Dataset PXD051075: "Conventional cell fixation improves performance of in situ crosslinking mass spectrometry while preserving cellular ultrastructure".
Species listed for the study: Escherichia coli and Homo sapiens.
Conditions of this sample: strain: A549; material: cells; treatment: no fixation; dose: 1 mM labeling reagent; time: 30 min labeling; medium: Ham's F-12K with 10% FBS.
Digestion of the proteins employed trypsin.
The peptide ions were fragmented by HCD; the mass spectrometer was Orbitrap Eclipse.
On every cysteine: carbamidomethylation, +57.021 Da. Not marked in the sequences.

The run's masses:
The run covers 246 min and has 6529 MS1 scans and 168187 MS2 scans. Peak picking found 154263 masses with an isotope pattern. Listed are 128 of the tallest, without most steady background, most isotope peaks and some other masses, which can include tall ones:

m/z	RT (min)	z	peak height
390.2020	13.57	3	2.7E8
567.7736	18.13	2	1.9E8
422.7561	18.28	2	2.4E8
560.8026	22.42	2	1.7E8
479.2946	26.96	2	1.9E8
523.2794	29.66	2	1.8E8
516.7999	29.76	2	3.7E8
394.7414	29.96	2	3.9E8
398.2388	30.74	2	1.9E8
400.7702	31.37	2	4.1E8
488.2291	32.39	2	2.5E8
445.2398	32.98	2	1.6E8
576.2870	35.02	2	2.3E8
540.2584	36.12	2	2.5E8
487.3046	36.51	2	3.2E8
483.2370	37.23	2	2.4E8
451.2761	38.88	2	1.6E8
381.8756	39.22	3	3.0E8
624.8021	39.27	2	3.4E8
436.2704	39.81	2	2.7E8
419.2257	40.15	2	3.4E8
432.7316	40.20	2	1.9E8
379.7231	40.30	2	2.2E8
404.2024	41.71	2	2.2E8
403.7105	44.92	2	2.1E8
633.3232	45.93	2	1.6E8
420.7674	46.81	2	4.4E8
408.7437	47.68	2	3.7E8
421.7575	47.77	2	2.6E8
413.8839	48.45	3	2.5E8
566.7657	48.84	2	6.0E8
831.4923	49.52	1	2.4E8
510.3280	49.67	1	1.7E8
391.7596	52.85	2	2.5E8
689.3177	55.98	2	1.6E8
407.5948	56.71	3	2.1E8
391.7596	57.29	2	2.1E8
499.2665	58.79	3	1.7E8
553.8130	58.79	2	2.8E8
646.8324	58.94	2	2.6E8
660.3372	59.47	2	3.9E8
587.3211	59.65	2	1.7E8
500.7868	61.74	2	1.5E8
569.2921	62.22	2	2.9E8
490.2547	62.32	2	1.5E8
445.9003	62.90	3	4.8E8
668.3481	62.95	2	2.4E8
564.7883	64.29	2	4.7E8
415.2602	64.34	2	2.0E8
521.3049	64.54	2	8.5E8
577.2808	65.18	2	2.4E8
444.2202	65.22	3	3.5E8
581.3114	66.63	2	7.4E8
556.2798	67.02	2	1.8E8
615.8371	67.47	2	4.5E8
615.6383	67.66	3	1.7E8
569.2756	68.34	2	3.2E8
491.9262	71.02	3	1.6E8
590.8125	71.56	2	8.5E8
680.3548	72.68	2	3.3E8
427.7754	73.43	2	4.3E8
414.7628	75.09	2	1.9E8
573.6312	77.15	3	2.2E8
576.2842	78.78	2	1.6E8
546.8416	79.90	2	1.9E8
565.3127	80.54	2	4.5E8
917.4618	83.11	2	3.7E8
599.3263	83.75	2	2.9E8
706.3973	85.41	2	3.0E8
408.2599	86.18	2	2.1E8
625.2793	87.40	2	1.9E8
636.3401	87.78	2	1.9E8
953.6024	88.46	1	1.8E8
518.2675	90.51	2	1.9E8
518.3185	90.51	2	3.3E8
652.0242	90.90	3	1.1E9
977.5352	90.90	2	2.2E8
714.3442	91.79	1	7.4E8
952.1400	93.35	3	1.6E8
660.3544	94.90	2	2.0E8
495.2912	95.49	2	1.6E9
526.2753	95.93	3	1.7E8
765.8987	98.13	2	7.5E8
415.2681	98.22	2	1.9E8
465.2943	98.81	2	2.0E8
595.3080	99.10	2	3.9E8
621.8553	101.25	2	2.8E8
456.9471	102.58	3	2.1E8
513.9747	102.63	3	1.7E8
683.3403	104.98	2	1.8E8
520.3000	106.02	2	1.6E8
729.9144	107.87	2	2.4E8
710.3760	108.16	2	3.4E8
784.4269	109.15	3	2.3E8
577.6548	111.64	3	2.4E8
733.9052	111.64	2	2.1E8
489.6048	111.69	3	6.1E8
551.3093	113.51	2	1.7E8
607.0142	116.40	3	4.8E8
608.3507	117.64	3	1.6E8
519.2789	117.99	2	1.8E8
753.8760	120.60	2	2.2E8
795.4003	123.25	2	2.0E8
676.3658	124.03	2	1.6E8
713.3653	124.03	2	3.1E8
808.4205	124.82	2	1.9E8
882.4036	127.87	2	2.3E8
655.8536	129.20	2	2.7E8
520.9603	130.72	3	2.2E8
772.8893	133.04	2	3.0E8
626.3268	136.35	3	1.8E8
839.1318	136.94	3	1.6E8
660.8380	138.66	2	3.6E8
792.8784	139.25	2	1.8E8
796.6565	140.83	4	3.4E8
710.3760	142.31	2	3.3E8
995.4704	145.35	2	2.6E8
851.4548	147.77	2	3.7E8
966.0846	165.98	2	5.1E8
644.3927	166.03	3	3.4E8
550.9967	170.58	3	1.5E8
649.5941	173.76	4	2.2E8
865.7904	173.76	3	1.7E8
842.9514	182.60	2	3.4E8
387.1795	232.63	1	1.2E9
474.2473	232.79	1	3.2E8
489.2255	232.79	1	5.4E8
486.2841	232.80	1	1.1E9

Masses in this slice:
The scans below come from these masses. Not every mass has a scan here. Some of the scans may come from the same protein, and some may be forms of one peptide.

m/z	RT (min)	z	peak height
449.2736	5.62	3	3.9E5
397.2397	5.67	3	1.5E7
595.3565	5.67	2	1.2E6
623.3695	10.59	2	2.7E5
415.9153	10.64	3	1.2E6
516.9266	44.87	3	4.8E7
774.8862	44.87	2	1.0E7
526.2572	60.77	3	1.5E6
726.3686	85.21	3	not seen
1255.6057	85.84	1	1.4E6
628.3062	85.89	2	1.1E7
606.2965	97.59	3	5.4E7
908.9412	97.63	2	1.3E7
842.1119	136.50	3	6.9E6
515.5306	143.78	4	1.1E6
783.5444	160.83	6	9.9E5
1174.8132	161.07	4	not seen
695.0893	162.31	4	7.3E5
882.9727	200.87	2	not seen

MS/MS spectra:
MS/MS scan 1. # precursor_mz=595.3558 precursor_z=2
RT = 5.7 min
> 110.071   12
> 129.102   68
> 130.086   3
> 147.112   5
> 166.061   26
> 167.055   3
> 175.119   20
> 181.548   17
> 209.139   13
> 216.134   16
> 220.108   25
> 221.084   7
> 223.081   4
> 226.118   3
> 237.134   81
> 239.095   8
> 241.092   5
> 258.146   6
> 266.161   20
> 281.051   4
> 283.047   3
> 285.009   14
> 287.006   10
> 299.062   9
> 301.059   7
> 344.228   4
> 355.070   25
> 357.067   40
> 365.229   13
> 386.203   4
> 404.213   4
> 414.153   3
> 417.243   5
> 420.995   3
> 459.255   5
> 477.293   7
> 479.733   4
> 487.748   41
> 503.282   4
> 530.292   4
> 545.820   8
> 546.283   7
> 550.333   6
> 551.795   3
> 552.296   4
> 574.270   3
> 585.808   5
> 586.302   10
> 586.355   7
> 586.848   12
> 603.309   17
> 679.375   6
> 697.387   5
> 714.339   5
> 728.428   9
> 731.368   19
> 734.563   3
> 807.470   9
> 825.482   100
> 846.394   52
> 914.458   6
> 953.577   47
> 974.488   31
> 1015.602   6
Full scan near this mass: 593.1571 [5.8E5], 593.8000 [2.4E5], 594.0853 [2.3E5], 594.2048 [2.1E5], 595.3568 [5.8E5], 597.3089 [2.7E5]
Top candidate: VHKPPKVQEK [confident, 99%]
Source protein: Alpha-actinin-4 (ACTN4, O43707)
Ions assigned:
147.112: y1
404.213: y3
503.282: y4
728.428: y6
825.482: y7
953.577: y8
477.293: y8 2+
545.820: y9 2+
237.134: b2
365.229: b3
129.102: y1-H2O
130.086: y1-NH3
258.146: y2-H2O
386.203: y3-H2O
807.470: y7-H2O
209.139: a2
586.355: parent-H2O 2+
586.848: parent-NH3 2+
550.333: internal PPKVQ
679.375: internal PPKVQE
110.071: imm(H)

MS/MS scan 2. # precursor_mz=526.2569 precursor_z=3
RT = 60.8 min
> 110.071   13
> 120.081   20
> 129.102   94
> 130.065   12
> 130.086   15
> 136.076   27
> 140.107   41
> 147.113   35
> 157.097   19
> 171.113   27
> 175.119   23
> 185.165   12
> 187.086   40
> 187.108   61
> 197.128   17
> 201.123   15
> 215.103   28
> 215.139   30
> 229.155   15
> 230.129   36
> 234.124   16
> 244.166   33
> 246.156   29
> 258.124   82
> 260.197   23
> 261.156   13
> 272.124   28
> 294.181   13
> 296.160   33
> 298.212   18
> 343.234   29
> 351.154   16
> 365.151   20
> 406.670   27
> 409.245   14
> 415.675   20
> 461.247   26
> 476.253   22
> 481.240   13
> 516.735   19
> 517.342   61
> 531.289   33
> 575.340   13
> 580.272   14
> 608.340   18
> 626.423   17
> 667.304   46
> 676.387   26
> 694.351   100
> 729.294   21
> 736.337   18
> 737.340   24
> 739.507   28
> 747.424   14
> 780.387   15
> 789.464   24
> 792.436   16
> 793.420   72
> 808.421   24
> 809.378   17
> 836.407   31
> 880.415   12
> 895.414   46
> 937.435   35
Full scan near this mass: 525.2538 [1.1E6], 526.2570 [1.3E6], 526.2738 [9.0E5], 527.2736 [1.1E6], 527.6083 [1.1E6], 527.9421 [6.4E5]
Top candidate: no reliable match

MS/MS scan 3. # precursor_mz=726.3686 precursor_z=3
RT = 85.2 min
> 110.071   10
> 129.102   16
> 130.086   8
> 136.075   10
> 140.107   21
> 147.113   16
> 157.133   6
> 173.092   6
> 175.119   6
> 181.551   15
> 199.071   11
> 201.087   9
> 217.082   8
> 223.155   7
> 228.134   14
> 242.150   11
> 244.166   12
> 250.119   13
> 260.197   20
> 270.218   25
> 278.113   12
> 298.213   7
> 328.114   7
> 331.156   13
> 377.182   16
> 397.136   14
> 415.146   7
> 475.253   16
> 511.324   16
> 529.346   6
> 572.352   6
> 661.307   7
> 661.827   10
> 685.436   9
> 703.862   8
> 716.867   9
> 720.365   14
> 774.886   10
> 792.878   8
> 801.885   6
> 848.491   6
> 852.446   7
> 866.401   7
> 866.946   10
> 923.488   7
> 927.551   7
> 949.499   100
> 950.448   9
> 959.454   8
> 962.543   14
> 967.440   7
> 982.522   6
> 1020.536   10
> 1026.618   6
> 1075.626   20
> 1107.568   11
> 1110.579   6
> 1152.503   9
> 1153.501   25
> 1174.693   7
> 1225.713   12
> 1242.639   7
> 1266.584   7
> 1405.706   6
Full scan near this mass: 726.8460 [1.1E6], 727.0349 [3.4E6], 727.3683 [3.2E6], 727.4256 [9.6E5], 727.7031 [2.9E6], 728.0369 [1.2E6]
Top candidate: EAMLK[+56.0262]HRDYETATLSDIK [tentative, 40%]; or something unlisted [tentative, 60%]
Source protein: Alpha-actinin-4 (ACTN4, O43707), if the peptide is right
Ions assigned:
147.113: y1
260.197: y2
774.886: y13 2+
866.946: y14 2+
923.488: y15 2+
201.087: b2
801.885: b13 2+
959.454: b16 2+
129.102: y1-H2O
130.086: y1-NH3
792.878: b13-H2O 2+
950.448: b16-H2O 2+
173.092: a2
720.365: parent-H2O 3+
110.071: imm(H)
136.075: imm(Y)

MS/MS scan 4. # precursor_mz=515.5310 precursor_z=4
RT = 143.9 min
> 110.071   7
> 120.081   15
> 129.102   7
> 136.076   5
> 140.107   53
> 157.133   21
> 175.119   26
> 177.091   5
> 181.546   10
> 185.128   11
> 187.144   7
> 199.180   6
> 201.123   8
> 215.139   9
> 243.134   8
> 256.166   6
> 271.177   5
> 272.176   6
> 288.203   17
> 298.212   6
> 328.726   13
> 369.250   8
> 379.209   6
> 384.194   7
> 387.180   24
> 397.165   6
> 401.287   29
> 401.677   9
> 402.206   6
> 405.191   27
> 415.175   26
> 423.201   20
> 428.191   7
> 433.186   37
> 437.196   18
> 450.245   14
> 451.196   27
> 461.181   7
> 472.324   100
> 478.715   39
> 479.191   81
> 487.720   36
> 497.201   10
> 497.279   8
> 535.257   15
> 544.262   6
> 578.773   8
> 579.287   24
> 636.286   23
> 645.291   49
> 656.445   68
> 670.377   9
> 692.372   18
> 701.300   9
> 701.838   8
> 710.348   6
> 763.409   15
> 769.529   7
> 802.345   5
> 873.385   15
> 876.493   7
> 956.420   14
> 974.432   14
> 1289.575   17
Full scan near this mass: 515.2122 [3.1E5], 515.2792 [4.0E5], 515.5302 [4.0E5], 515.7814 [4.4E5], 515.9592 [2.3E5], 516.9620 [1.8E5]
Top candidate: HRDYETATLSDIK[+56.0262]ALIR selected as M+1 [fairly confident, 90%]
Source protein: Alpha-actinin-4 (ACTN4, O43707)
Ions assigned:
175.119: y1
288.203: y2
401.287: y3
472.324: y4
656.445: y5
328.726: y5 2+
769.529: y6
701.300: b5
802.345: b6
401.677: b6 2+
873.385: b7
437.196: b7 2+
974.432: b8
487.720: b8 2+
544.262: b9 2+
1289.575: b11
645.291: b11 2+
701.838: b12 2+
271.177: y2-NH3
428.191: b7-H2O 2+
956.420: b8-H2O
478.715: b8-H2O 2+
535.257: b9-H2O 2+
578.773: b10-H2O 2+
636.286: b11-H2O 2+
157.133: internal AL-CO
185.128: internal AL
187.144: internal TL-CO
201.123: internal LS
215.139: internal TL
256.166: internal K[+56.0262]A
298.212: internal IK[+56.0262]
369.250: internal IK[+56.0262]A
110.071: imm(H)
136.076: imm(Y)

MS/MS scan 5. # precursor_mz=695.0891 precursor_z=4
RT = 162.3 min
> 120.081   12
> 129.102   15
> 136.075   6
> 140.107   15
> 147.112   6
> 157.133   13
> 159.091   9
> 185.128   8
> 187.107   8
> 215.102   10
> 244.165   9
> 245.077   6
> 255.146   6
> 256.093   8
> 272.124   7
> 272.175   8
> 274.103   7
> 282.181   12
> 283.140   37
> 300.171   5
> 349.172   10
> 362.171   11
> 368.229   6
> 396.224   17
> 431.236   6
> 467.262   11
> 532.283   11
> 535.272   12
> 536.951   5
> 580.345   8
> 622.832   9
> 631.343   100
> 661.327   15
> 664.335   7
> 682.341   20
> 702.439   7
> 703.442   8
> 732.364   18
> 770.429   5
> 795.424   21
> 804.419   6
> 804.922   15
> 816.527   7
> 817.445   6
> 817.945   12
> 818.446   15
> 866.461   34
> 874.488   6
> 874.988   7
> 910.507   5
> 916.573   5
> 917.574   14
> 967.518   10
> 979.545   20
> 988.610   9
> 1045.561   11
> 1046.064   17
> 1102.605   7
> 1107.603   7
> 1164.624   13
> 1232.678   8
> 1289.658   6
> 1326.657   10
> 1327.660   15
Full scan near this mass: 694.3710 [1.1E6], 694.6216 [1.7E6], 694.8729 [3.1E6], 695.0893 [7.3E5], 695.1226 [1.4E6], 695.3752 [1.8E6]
Top candidate: AIMTYVSSFYHAFSGAQK[+56.0262]AETAANR [tentative, 40%]; or something unlisted [tentative, 60%]
Source protein: Alpha-actinin-4 (ACTN4, O43707) (or a close relative), if the peptide is right
Ions assigned:
431.236: y4
532.283: y5
661.327: y6
732.364: y7
185.128: b2
157.133: a2
120.081: imm(F)
136.075: imm(Y)

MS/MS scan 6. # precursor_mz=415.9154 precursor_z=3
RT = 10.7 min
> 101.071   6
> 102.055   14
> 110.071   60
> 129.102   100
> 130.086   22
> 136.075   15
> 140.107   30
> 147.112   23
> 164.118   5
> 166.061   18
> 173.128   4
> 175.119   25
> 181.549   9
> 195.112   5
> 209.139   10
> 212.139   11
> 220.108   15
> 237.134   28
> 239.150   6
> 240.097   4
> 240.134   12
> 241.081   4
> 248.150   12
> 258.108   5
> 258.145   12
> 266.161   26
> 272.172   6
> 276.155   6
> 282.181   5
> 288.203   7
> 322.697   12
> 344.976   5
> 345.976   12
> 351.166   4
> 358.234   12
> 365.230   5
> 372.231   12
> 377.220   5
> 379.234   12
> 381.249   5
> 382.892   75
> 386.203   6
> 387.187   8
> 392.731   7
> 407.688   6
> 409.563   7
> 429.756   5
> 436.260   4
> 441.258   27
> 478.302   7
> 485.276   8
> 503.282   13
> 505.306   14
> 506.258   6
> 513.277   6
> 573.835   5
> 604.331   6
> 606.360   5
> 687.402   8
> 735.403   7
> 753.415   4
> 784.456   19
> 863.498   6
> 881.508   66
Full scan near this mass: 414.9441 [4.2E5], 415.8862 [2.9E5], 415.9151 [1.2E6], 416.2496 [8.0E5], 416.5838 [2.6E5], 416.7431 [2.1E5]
Relative to scan 1, the neutral mass is about 56.03 Da heavier. Shared peaks include that scan's b2, b3, y1 and y4. Shifted by that mass, divided by the ion's charge: scan 1's y6 to 784.456, y7 to 881.508, y8 2+ to 505.306, y9 2+ to 573.835.
Top candidate: VHKPPK[+56.0262]VQEK [fairly confident, 90%]
Source protein: Alpha-actinin-4 (ACTN4, O43707)
Ions assigned:
147.112: y1
276.155: y2
503.282: y4
687.402: y5
784.456: y6
392.731: y6 2+
881.508: y7
441.258: y7 2+
505.306: y8 2+
573.835: y9 2+
382.892: y9 3+
237.134: b2
365.230: b3
372.231: b6 2+
129.102: y1-H2O
130.086: y1-NH3
258.145: y2-H2O
386.203: y3-H2O
387.187: y3-NH3
485.276: y4-H2O
863.498: y7-H2O
209.139: a2
379.234: internal PPK[+56.0262]
381.249: internal PK[+56.0262]V
478.302: internal PPK[+56.0262]V
606.360: internal PPK[+56.0262]VQ
735.403: internal PPK[+56.0262]VQE
101.071: imm(Q)
102.055: imm(E)
110.071: imm(H)

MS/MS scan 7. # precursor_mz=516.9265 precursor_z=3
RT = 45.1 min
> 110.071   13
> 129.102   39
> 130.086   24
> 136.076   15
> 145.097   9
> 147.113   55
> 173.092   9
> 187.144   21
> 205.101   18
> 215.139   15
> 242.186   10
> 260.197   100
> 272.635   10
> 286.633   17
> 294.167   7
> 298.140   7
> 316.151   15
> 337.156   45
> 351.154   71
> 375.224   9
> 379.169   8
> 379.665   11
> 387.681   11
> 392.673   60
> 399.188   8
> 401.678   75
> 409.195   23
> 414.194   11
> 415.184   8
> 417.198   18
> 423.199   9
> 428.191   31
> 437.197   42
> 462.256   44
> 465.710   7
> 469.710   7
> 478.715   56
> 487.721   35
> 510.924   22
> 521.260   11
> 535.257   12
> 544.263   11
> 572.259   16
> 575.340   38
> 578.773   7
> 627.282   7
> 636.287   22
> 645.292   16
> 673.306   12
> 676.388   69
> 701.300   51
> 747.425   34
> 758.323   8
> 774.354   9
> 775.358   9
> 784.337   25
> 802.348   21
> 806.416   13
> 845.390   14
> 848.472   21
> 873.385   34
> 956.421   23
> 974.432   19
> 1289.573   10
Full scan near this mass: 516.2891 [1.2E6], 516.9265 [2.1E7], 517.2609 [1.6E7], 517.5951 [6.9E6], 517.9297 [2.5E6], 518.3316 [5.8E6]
Top candidate: HRDYETATLSDIK [confident, 99%]
Source protein: Alpha-actinin-4 (ACTN4, O43707)
Ions assigned:
147.113: y1
260.197: y2
375.224: y3
462.256: y4
575.340: y5
676.388: y6
747.425: y7
848.472: y8
294.167: b2
409.195: b3
205.101: b3 2+
572.259: b4
286.633: b4 2+
701.300: b5
351.154: b5 2+
802.348: b6
401.678: b6 2+
873.385: b7
437.197: b7 2+
974.432: b8
487.721: b8 2+
544.263: b9 2+
1289.573: b11
645.292: b11 2+
129.102: y1-H2O
130.086: y1-NH3
242.186: y2-H2O
784.337: b6-H2O
392.673: b6-H2O 2+
428.191: b7-H2O 2+
956.421: b8-H2O
478.715: b8-H2O 2+
535.257: b9-H2O 2+
578.773: b10-H2O 2+
636.287: b11-H2O 2+
673.306: a5
774.354: a6
845.390: a7
510.924: parent-H2O 3+
145.097: internal TA-CO
173.092: internal TA
187.144: internal TL-CO
215.139: internal TL
298.140: internal LSD-H2O
316.151: internal LSD
417.198: internal TLSD
110.071: imm(H)
136.076: imm(Y)

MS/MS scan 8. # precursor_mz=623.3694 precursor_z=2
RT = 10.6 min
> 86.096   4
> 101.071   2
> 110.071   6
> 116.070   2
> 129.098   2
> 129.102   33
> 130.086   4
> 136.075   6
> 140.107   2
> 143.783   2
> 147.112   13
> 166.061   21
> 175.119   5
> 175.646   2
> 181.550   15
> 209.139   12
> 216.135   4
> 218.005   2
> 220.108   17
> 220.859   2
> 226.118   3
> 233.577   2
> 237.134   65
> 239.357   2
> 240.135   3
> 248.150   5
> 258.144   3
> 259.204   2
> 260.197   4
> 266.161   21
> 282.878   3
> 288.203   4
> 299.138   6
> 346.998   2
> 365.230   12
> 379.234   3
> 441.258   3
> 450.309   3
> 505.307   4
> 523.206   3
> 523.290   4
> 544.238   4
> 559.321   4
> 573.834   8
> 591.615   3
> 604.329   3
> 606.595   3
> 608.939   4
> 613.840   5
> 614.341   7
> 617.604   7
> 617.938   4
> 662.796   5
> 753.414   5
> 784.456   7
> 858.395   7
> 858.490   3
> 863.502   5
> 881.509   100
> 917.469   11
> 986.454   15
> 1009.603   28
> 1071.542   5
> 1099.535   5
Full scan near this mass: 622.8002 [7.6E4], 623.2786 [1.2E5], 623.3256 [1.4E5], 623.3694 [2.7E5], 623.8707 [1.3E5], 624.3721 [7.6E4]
Same neutral mass as scan 6, in a different charge state and at about the same time. The peaks in common include that scan's b2, b3, y1, y6, y7, y7 2+, y8 2+ and y9 2+.
Top candidate: VHKPPK[+56.0262]VQEK [leaning, 80%]; or something unlisted [doubtful, 20%]
Source protein: Alpha-actinin-4 (ACTN4, O43707), if the peptide is right
Ions assigned:
147.112: y1
784.456: y6
881.509: y7
441.258: y7 2+
1009.603: y8
505.307: y8 2+
573.834: y9 2+
237.134: b2
365.230: b3
129.102: y1-H2O
130.086: y1-NH3
258.144: y2-H2O
863.502: y7-H2O
209.139: a2
266.161: internal HK
379.234: internal PPK[+56.0262]
101.071: imm(Q)
110.071: imm(H)

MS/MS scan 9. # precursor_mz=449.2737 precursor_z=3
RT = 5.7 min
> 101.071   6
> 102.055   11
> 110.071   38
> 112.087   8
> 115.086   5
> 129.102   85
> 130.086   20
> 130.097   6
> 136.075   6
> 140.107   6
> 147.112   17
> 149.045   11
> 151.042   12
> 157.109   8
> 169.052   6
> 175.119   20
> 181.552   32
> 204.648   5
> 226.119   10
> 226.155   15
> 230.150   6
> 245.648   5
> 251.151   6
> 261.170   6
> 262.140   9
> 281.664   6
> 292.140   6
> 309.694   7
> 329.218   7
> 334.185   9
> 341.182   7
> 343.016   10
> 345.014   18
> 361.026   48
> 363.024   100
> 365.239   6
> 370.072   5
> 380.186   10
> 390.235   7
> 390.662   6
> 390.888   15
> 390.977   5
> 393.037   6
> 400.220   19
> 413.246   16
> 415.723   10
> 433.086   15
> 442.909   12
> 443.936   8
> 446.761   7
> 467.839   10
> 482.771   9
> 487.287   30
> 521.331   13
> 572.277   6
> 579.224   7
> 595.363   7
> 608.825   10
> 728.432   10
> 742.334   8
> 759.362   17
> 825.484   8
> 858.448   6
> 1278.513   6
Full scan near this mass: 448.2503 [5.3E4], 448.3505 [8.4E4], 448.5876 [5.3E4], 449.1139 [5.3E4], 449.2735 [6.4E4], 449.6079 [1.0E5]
Against scan 1, the neutral mass is about 156.10 Da heavier. The peaks in common include scan 1's y1, y6 and y7. Moved by the same mass: that scan's b3 to 521.331 (b4 here).
Top candidate: RVHKPPKVQEK [fairly confident, 90%]
Source protein: Alpha-actinin-4 (ACTN4, O43707)
Ions assigned:
147.112: y1
728.432: y6
825.484: y7
413.246: y7 2+
595.363: y10 2+
521.331: b4
261.170: b4 2+
309.694: b5 2+
129.102: y1-H2O
130.086: y1-NH3
365.239: a3
101.071: imm(Q)
102.055: imm(E)
110.071: imm(H)
112.087: imm(R-NH3)

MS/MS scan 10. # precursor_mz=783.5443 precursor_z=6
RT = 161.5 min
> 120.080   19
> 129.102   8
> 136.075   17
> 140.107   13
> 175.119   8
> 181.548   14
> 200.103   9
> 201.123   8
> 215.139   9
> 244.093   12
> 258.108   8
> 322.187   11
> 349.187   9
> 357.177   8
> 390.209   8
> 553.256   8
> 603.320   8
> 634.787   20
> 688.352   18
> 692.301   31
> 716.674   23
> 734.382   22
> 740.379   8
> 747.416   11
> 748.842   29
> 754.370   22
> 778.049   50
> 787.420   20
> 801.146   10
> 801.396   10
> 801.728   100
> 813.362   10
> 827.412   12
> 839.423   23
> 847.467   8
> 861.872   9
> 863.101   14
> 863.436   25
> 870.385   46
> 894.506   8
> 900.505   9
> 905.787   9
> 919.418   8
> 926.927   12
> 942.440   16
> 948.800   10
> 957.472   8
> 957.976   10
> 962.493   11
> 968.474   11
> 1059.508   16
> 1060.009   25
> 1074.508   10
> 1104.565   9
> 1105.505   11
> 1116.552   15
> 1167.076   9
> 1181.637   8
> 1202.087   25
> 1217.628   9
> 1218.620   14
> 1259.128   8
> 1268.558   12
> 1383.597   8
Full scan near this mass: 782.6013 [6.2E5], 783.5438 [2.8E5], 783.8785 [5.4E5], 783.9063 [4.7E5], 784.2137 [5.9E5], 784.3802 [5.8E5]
Top candidate: [+56.0262]-KHEAFESDLAAHQDRVEQIAAIAQELNELDYYDSHNVNTR [tentative, 55%]; or K[+56.0262]HEAFESDLAAHQDRVEQIAAIAQELNELDYYDSHNVNTR [doubtful, 20%]; or something unlisted [doubtful, 25%]
The peaks do not settle the modification site.
Source protein: Alpha-actinin-4 (ACTN4, O43707), if the peptide is right
Ions assigned for the first candidate:
175.119: y1
390.209: y3
603.320: y5
740.379: y6
827.412: y7
942.440: y8
1105.505: y9
553.256: y9 2+
1268.558: y10
634.787: y10 2+
1383.597: y11
692.301: y11 2+
748.842: y12 2+
813.362: y13 2+
870.385: y14 2+
926.927: y15 2+
1059.508: y27 3+
322.187: b2
1074.508: b18 2+
716.674: b18 3+
754.370: b19 3+
778.049: b20 3+
1202.087: b21 2+
801.728: b21 3+
839.423: b22 3+
863.101: b23 3+
905.787: b24 3+
948.800: b25 3+
861.872: y14-NH3 2+
200.103: internal AQ
244.093: internal QD
258.108: internal EQ
357.177: internal VEQ
120.080: imm(F)
136.075: imm(Y)
863.436: b23 3+ M+1

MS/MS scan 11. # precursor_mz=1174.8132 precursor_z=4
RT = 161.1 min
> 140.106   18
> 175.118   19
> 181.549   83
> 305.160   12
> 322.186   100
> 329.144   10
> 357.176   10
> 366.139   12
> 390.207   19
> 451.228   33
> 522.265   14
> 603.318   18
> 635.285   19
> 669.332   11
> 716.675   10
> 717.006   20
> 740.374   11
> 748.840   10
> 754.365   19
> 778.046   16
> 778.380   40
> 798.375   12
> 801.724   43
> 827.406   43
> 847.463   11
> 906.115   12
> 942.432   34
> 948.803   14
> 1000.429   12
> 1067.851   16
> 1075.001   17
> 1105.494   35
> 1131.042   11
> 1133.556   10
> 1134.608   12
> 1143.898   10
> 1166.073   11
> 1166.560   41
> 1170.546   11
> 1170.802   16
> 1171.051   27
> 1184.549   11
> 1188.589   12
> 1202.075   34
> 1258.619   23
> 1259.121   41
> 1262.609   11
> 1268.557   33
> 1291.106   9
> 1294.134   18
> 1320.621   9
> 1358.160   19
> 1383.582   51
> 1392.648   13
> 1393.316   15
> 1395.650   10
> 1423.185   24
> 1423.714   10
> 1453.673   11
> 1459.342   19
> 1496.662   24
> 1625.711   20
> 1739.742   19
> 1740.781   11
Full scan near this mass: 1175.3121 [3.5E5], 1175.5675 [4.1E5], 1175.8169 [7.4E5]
Top candidate: [+56.0262]-KHEAFESDLAAHQDRVEQIAAIAQELNELDYYDSHNVNTR [tentative, 50%]; or K[+56.0262]HEAFESDLAAHQDRVEQIAAIAQELNELDYYDSHNVNTR [tentative, 40%]
The peaks do not settle the modification site.
Source protein: Alpha-actinin-4 (ACTN4, O43707)
Ions assigned for the first candidate:
175.118: y1
390.207: y3
603.318: y5
740.374: y6
827.406: y7
942.432: y8
1105.494: y9
1268.557: y10
1383.582: y11
1496.662: y12
748.840: y12 2+
1625.711: y13
1739.742: y14
322.186: b2
451.228: b3
522.265: b4
669.332: b5
798.375: b6
1000.429: b8
1184.549: b10
1392.648: b12
716.675: b18 3+
1131.042: b19 2+
754.365: b19 3+
1166.560: b20 2+
778.046: b20 3+
1202.075: b21 2+
801.724: b21 3+
1258.619: b22 2+
1294.134: b23 2+
1358.160: b24 2+
948.803: b25 3+
305.160: b2-NH3
1170.546: parent-NH3 4+
329.144: internal AQE
357.176: internal VEQ
717.006: b18 3+ M+1
778.380: b20 3+ M+1
1170.802: parent-NH3 4+ M+1
1171.051: parent-NH3 4+ M+2
1259.121: b22 2+ M+1

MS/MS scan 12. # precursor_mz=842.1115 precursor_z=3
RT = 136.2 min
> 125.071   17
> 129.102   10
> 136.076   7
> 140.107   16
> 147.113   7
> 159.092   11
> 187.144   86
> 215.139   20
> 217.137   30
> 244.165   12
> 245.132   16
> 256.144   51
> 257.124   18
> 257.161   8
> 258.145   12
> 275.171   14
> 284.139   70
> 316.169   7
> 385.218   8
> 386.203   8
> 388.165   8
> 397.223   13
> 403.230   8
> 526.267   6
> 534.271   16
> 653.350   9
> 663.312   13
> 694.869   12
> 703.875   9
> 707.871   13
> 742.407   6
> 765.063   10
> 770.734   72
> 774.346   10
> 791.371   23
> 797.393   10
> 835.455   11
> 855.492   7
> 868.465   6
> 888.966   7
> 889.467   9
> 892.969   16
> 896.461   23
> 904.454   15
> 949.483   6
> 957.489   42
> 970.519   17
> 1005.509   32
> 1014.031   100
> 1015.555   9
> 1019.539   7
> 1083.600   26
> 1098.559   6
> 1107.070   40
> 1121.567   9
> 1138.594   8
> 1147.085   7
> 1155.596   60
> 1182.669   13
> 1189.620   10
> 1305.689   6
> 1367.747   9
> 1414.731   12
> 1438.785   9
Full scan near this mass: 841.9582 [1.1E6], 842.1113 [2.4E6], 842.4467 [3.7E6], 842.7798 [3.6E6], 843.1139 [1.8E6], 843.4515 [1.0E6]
Top candidate: TIPWLEDRVPQK[+56.0262]TIQEMQQK [fairly confident, 90%]
Source protein: Alpha-actinin-4 (ACTN4, O43707)
Ions assigned:
147.113: y1
275.171: y2
403.230: y3
534.271: y4
663.312: y5
791.371: y6
904.454: y7
1005.509: y8
1189.620: y9
1414.731: y11
707.871: y11 2+
835.455: y13 2+
892.969: y14 2+
957.489: y15 2+
1014.031: y16 2+
1107.070: y17 2+
1155.596: y18 2+
770.734: y18 3+
215.139: b2
129.102: y1-H2O
257.161: y2-H2O
258.145: y2-NH3
385.218: y3-H2O
386.203: y3-NH3
774.346: y6-NH3
1098.559: y17-NH3 2+
1147.085: y18-NH3 2+
187.144: a2
256.144: internal PW-CO
257.124: internal QQ
284.139: internal PW
388.165: internal MQQ
397.223: internal IPW
526.267: internal PWLE
797.393: internal PWLEDR
159.092: imm(W)

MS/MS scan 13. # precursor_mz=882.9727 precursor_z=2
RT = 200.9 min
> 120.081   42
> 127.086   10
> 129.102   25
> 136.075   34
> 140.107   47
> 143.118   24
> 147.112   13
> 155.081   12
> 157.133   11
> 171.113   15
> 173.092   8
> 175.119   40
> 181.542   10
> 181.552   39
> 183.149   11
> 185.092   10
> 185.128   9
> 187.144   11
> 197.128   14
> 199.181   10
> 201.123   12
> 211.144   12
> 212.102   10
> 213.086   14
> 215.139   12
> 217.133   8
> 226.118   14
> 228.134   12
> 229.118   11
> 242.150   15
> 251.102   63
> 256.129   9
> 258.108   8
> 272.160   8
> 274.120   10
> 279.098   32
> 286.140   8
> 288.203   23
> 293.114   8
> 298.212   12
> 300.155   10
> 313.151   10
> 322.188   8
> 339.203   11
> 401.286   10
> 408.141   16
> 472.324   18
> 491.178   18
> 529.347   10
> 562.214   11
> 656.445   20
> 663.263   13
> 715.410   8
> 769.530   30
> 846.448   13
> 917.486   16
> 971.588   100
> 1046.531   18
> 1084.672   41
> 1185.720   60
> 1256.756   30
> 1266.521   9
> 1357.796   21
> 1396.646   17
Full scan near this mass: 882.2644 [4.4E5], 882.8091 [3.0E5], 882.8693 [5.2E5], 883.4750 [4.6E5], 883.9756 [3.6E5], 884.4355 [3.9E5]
Top candidate: DYETATLSDIK[+56.0262]ALIR [fairly confident, 90%]
Source protein: Alpha-actinin-4 (ACTN4, O43707)
Ions assigned:
175.119: y1
288.203: y2
401.286: y3
472.324: y4
656.445: y5
769.530: y6
971.588: y8
1084.672: y9
1185.720: y10
1256.756: y11
1357.796: y12
279.098: b2
408.141: b3
491.178: b4-H2O
562.214: b5-H2O
663.263: b6-H2O
251.102: a2
155.081: internal TA-H2O
157.133: internal AL-CO
173.092: internal TA
185.128: internal AL
187.144: internal TL-CO
197.128: internal TL-H2O
201.123: internal LS
215.139: internal TL
229.118: internal DI
293.114: internal YE
298.212: internal IK[+56.0262]
136.075: imm(Y)

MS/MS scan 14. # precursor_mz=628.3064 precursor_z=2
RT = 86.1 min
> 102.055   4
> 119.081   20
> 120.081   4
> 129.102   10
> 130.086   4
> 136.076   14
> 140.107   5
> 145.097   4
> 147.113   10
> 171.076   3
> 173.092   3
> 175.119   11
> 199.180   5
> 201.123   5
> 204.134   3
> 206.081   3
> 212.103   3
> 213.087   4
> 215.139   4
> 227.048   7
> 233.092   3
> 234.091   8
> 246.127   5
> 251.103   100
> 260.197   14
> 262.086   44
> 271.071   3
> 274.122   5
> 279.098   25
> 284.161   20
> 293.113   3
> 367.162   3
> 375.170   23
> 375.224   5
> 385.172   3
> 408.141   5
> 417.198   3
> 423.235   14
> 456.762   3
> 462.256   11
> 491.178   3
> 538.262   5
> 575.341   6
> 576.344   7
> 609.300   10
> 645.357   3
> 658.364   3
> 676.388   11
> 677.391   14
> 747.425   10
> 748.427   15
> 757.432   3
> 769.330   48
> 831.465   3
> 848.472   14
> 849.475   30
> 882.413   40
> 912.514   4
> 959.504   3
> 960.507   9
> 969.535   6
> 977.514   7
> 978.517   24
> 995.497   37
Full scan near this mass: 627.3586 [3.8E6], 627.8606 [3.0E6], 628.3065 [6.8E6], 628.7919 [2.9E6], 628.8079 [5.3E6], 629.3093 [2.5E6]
Against scan 7, this peptide measures about 293.16 Da lighter. Recurring here: that scan's y1, y2, y3, y4, y5, y6, y7 and y8. Shifted by that mass: that scan's b4 to 279.098 (b2 here), b5 to 408.141 (b3 here).
Top candidate: DYETATLSDIK [confident, 99%]
Source protein: Alpha-actinin-4 (ACTN4, O43707)
Ions assigned:
147.113: y1
260.197: y2
375.224: y3
462.256: y4
575.341: y5
676.388: y6
747.425: y7
848.472: y8
977.514: y9
279.098: b2
408.141: b3
129.102: y1-H2O
130.086: y1-NH3
959.504: y9-H2O
491.178: b4-H2O
251.103: a2
417.198: internal TLSD
102.055: imm(E)
136.076: imm(Y)
Apparently also in the isolation window: TCLICADTFR, 2+, precursor 628.79. Ions: y1 175.119, b2 262.086, b3 375.170, y3 423.235, y4 538.262, y5 609.300, y6 769.330, y7 882.413, y8 995.497

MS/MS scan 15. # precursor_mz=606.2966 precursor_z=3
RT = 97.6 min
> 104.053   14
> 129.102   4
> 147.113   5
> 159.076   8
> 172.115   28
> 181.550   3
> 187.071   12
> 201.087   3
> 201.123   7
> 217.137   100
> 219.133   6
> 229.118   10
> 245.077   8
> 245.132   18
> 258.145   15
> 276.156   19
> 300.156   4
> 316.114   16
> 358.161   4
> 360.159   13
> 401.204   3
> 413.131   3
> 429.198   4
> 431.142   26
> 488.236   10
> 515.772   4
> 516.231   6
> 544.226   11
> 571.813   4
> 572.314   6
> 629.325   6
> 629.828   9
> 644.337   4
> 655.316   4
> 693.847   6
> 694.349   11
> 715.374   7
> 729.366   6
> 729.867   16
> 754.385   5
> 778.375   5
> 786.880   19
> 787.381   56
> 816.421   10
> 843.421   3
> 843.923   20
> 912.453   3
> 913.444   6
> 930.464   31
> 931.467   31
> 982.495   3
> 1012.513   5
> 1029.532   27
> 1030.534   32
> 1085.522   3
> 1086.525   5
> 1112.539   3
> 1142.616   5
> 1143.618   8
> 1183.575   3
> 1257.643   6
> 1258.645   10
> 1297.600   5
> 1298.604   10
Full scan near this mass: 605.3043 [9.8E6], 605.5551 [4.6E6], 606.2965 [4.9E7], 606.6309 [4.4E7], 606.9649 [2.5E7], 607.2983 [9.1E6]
Top candidate: MLDAEDIVNTARPDEK [confident, 99%]
Source protein: Alpha-actinin-4 (ACTN4, O43707)
Ions assigned:
147.113: y1
276.156: y2
488.236: y4
644.337: y5
715.374: y6
816.421: y7
930.464: y8
1029.532: y9
1142.616: y10
571.813: y10 2+
1257.643: y11
629.325: y11 2+
693.847: y12 2+
729.366: y13 2+
786.880: y14 2+
843.421: y15 2+
245.132: b2
360.159: b3
129.102: y1-H2O
258.145: y2-H2O
912.453: y8-H2O
913.444: y8-NH3
1012.513: y9-NH3
217.137: a2
159.076: internal DA-CO
187.071: internal DA
201.087: internal AE
201.123: internal LD-CO
229.118: internal LD
245.077: internal ED
300.156: internal LDA
316.114: internal DAE
358.161: internal EDI
429.198: internal LDAE
431.142: internal DAED
104.053: imm(M)
629.828: y11 2+ M+1
931.467: y8 M+1
1030.534: y9 M+1

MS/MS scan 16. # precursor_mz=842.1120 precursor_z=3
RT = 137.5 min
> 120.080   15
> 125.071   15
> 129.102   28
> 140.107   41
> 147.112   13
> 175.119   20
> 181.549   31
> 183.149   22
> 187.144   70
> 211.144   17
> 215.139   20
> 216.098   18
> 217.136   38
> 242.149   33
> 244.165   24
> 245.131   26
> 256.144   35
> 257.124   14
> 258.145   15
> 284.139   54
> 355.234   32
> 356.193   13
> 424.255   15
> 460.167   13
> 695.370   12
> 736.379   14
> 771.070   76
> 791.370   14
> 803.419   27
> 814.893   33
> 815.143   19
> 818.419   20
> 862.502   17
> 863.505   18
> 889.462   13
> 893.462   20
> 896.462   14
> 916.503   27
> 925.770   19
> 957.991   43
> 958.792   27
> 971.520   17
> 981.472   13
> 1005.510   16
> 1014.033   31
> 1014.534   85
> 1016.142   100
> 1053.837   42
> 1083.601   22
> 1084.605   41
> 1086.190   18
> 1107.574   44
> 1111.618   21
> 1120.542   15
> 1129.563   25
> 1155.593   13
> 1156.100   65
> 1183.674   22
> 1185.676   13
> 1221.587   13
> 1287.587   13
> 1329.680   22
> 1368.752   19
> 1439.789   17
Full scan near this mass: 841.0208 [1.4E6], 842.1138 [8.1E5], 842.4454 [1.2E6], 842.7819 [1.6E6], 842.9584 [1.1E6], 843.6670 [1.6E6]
Top candidate: TIPWLEDRVPQK[+56.0262]TIQEMQQK [doubtful, 30%]; or something unlisted [leaning, 70%]
Source protein: Alpha-actinin-4 (ACTN4, O43707), if the peptide is right
Ions assigned:
147.112: y1
791.370: y6
1005.510: y8
1014.033: y16 2+
1155.593: y18 2+
215.139: b2
129.102: y1-H2O
258.145: y2-NH3
187.144: a2

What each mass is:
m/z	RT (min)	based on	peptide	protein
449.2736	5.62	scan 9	RVHKPPKVQEK	ACTN4
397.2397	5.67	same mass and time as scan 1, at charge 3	VHKPPKVQEK	ACTN4
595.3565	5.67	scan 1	VHKPPKVQEK	ACTN4
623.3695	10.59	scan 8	VHKPPK[+56.0262]VQEK (uncertain)	ACTN4, if the peptide is right
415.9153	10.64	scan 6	VHKPPK[+56.0262]VQEK	ACTN4
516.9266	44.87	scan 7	HRDYETATLSDIK	ACTN4
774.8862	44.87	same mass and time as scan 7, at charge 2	HRDYETATLSDIK	ACTN4
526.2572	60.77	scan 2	unlabelled	-
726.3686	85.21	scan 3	EAMLK[+56.0262]HRDYETATLSDIK (only a guess)	ACTN4, if the peptide is right
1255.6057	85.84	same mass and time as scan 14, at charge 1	DYETATLSDIK	ACTN4
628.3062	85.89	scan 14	DYETATLSDIK	ACTN4
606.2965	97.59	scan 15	MLDAEDIVNTARPDEK	ACTN4
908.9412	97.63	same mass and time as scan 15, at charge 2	MLDAEDIVNTARPDEK	ACTN4
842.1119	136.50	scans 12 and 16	TIPWLEDRVPQK[+56.0262]TIQEMQQK	ACTN4
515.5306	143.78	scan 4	HRDYETATLSDIK[+56.0262]ALIR selected as M+1	ACTN4
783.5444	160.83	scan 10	[+56.0262]-KHEAFESDLAAHQDRVEQIAAIAQELNELDYYDSHNVNTR (uncertain)	ACTN4, if the peptide is right
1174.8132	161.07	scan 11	[+56.0262]-KHEAFESDLAAHQDRVEQIAAIAQELNELDYYDSHNVNTR (site uncertain)	ACTN4
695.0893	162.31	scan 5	AIMTYVSSFYHAFSGAQK[+56.0262]AETAANR (only a guess)	ACTN4 (or a close relative), if the peptide is right
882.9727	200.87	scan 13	DYETATLSDIK[+56.0262]ALIR	ACTN4

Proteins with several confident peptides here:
- Scans 1, 4, 6, 7, 9, 11, 12, 13, 14 and 15: 9 peptides of Alpha-actinin-4 (ACTN4, O43707). These scans cover residues 240-255, 312-331, 340-350 and 438-494 of its 911 residues. Scans 3, 5, 8, 10 and 16 may belong here too.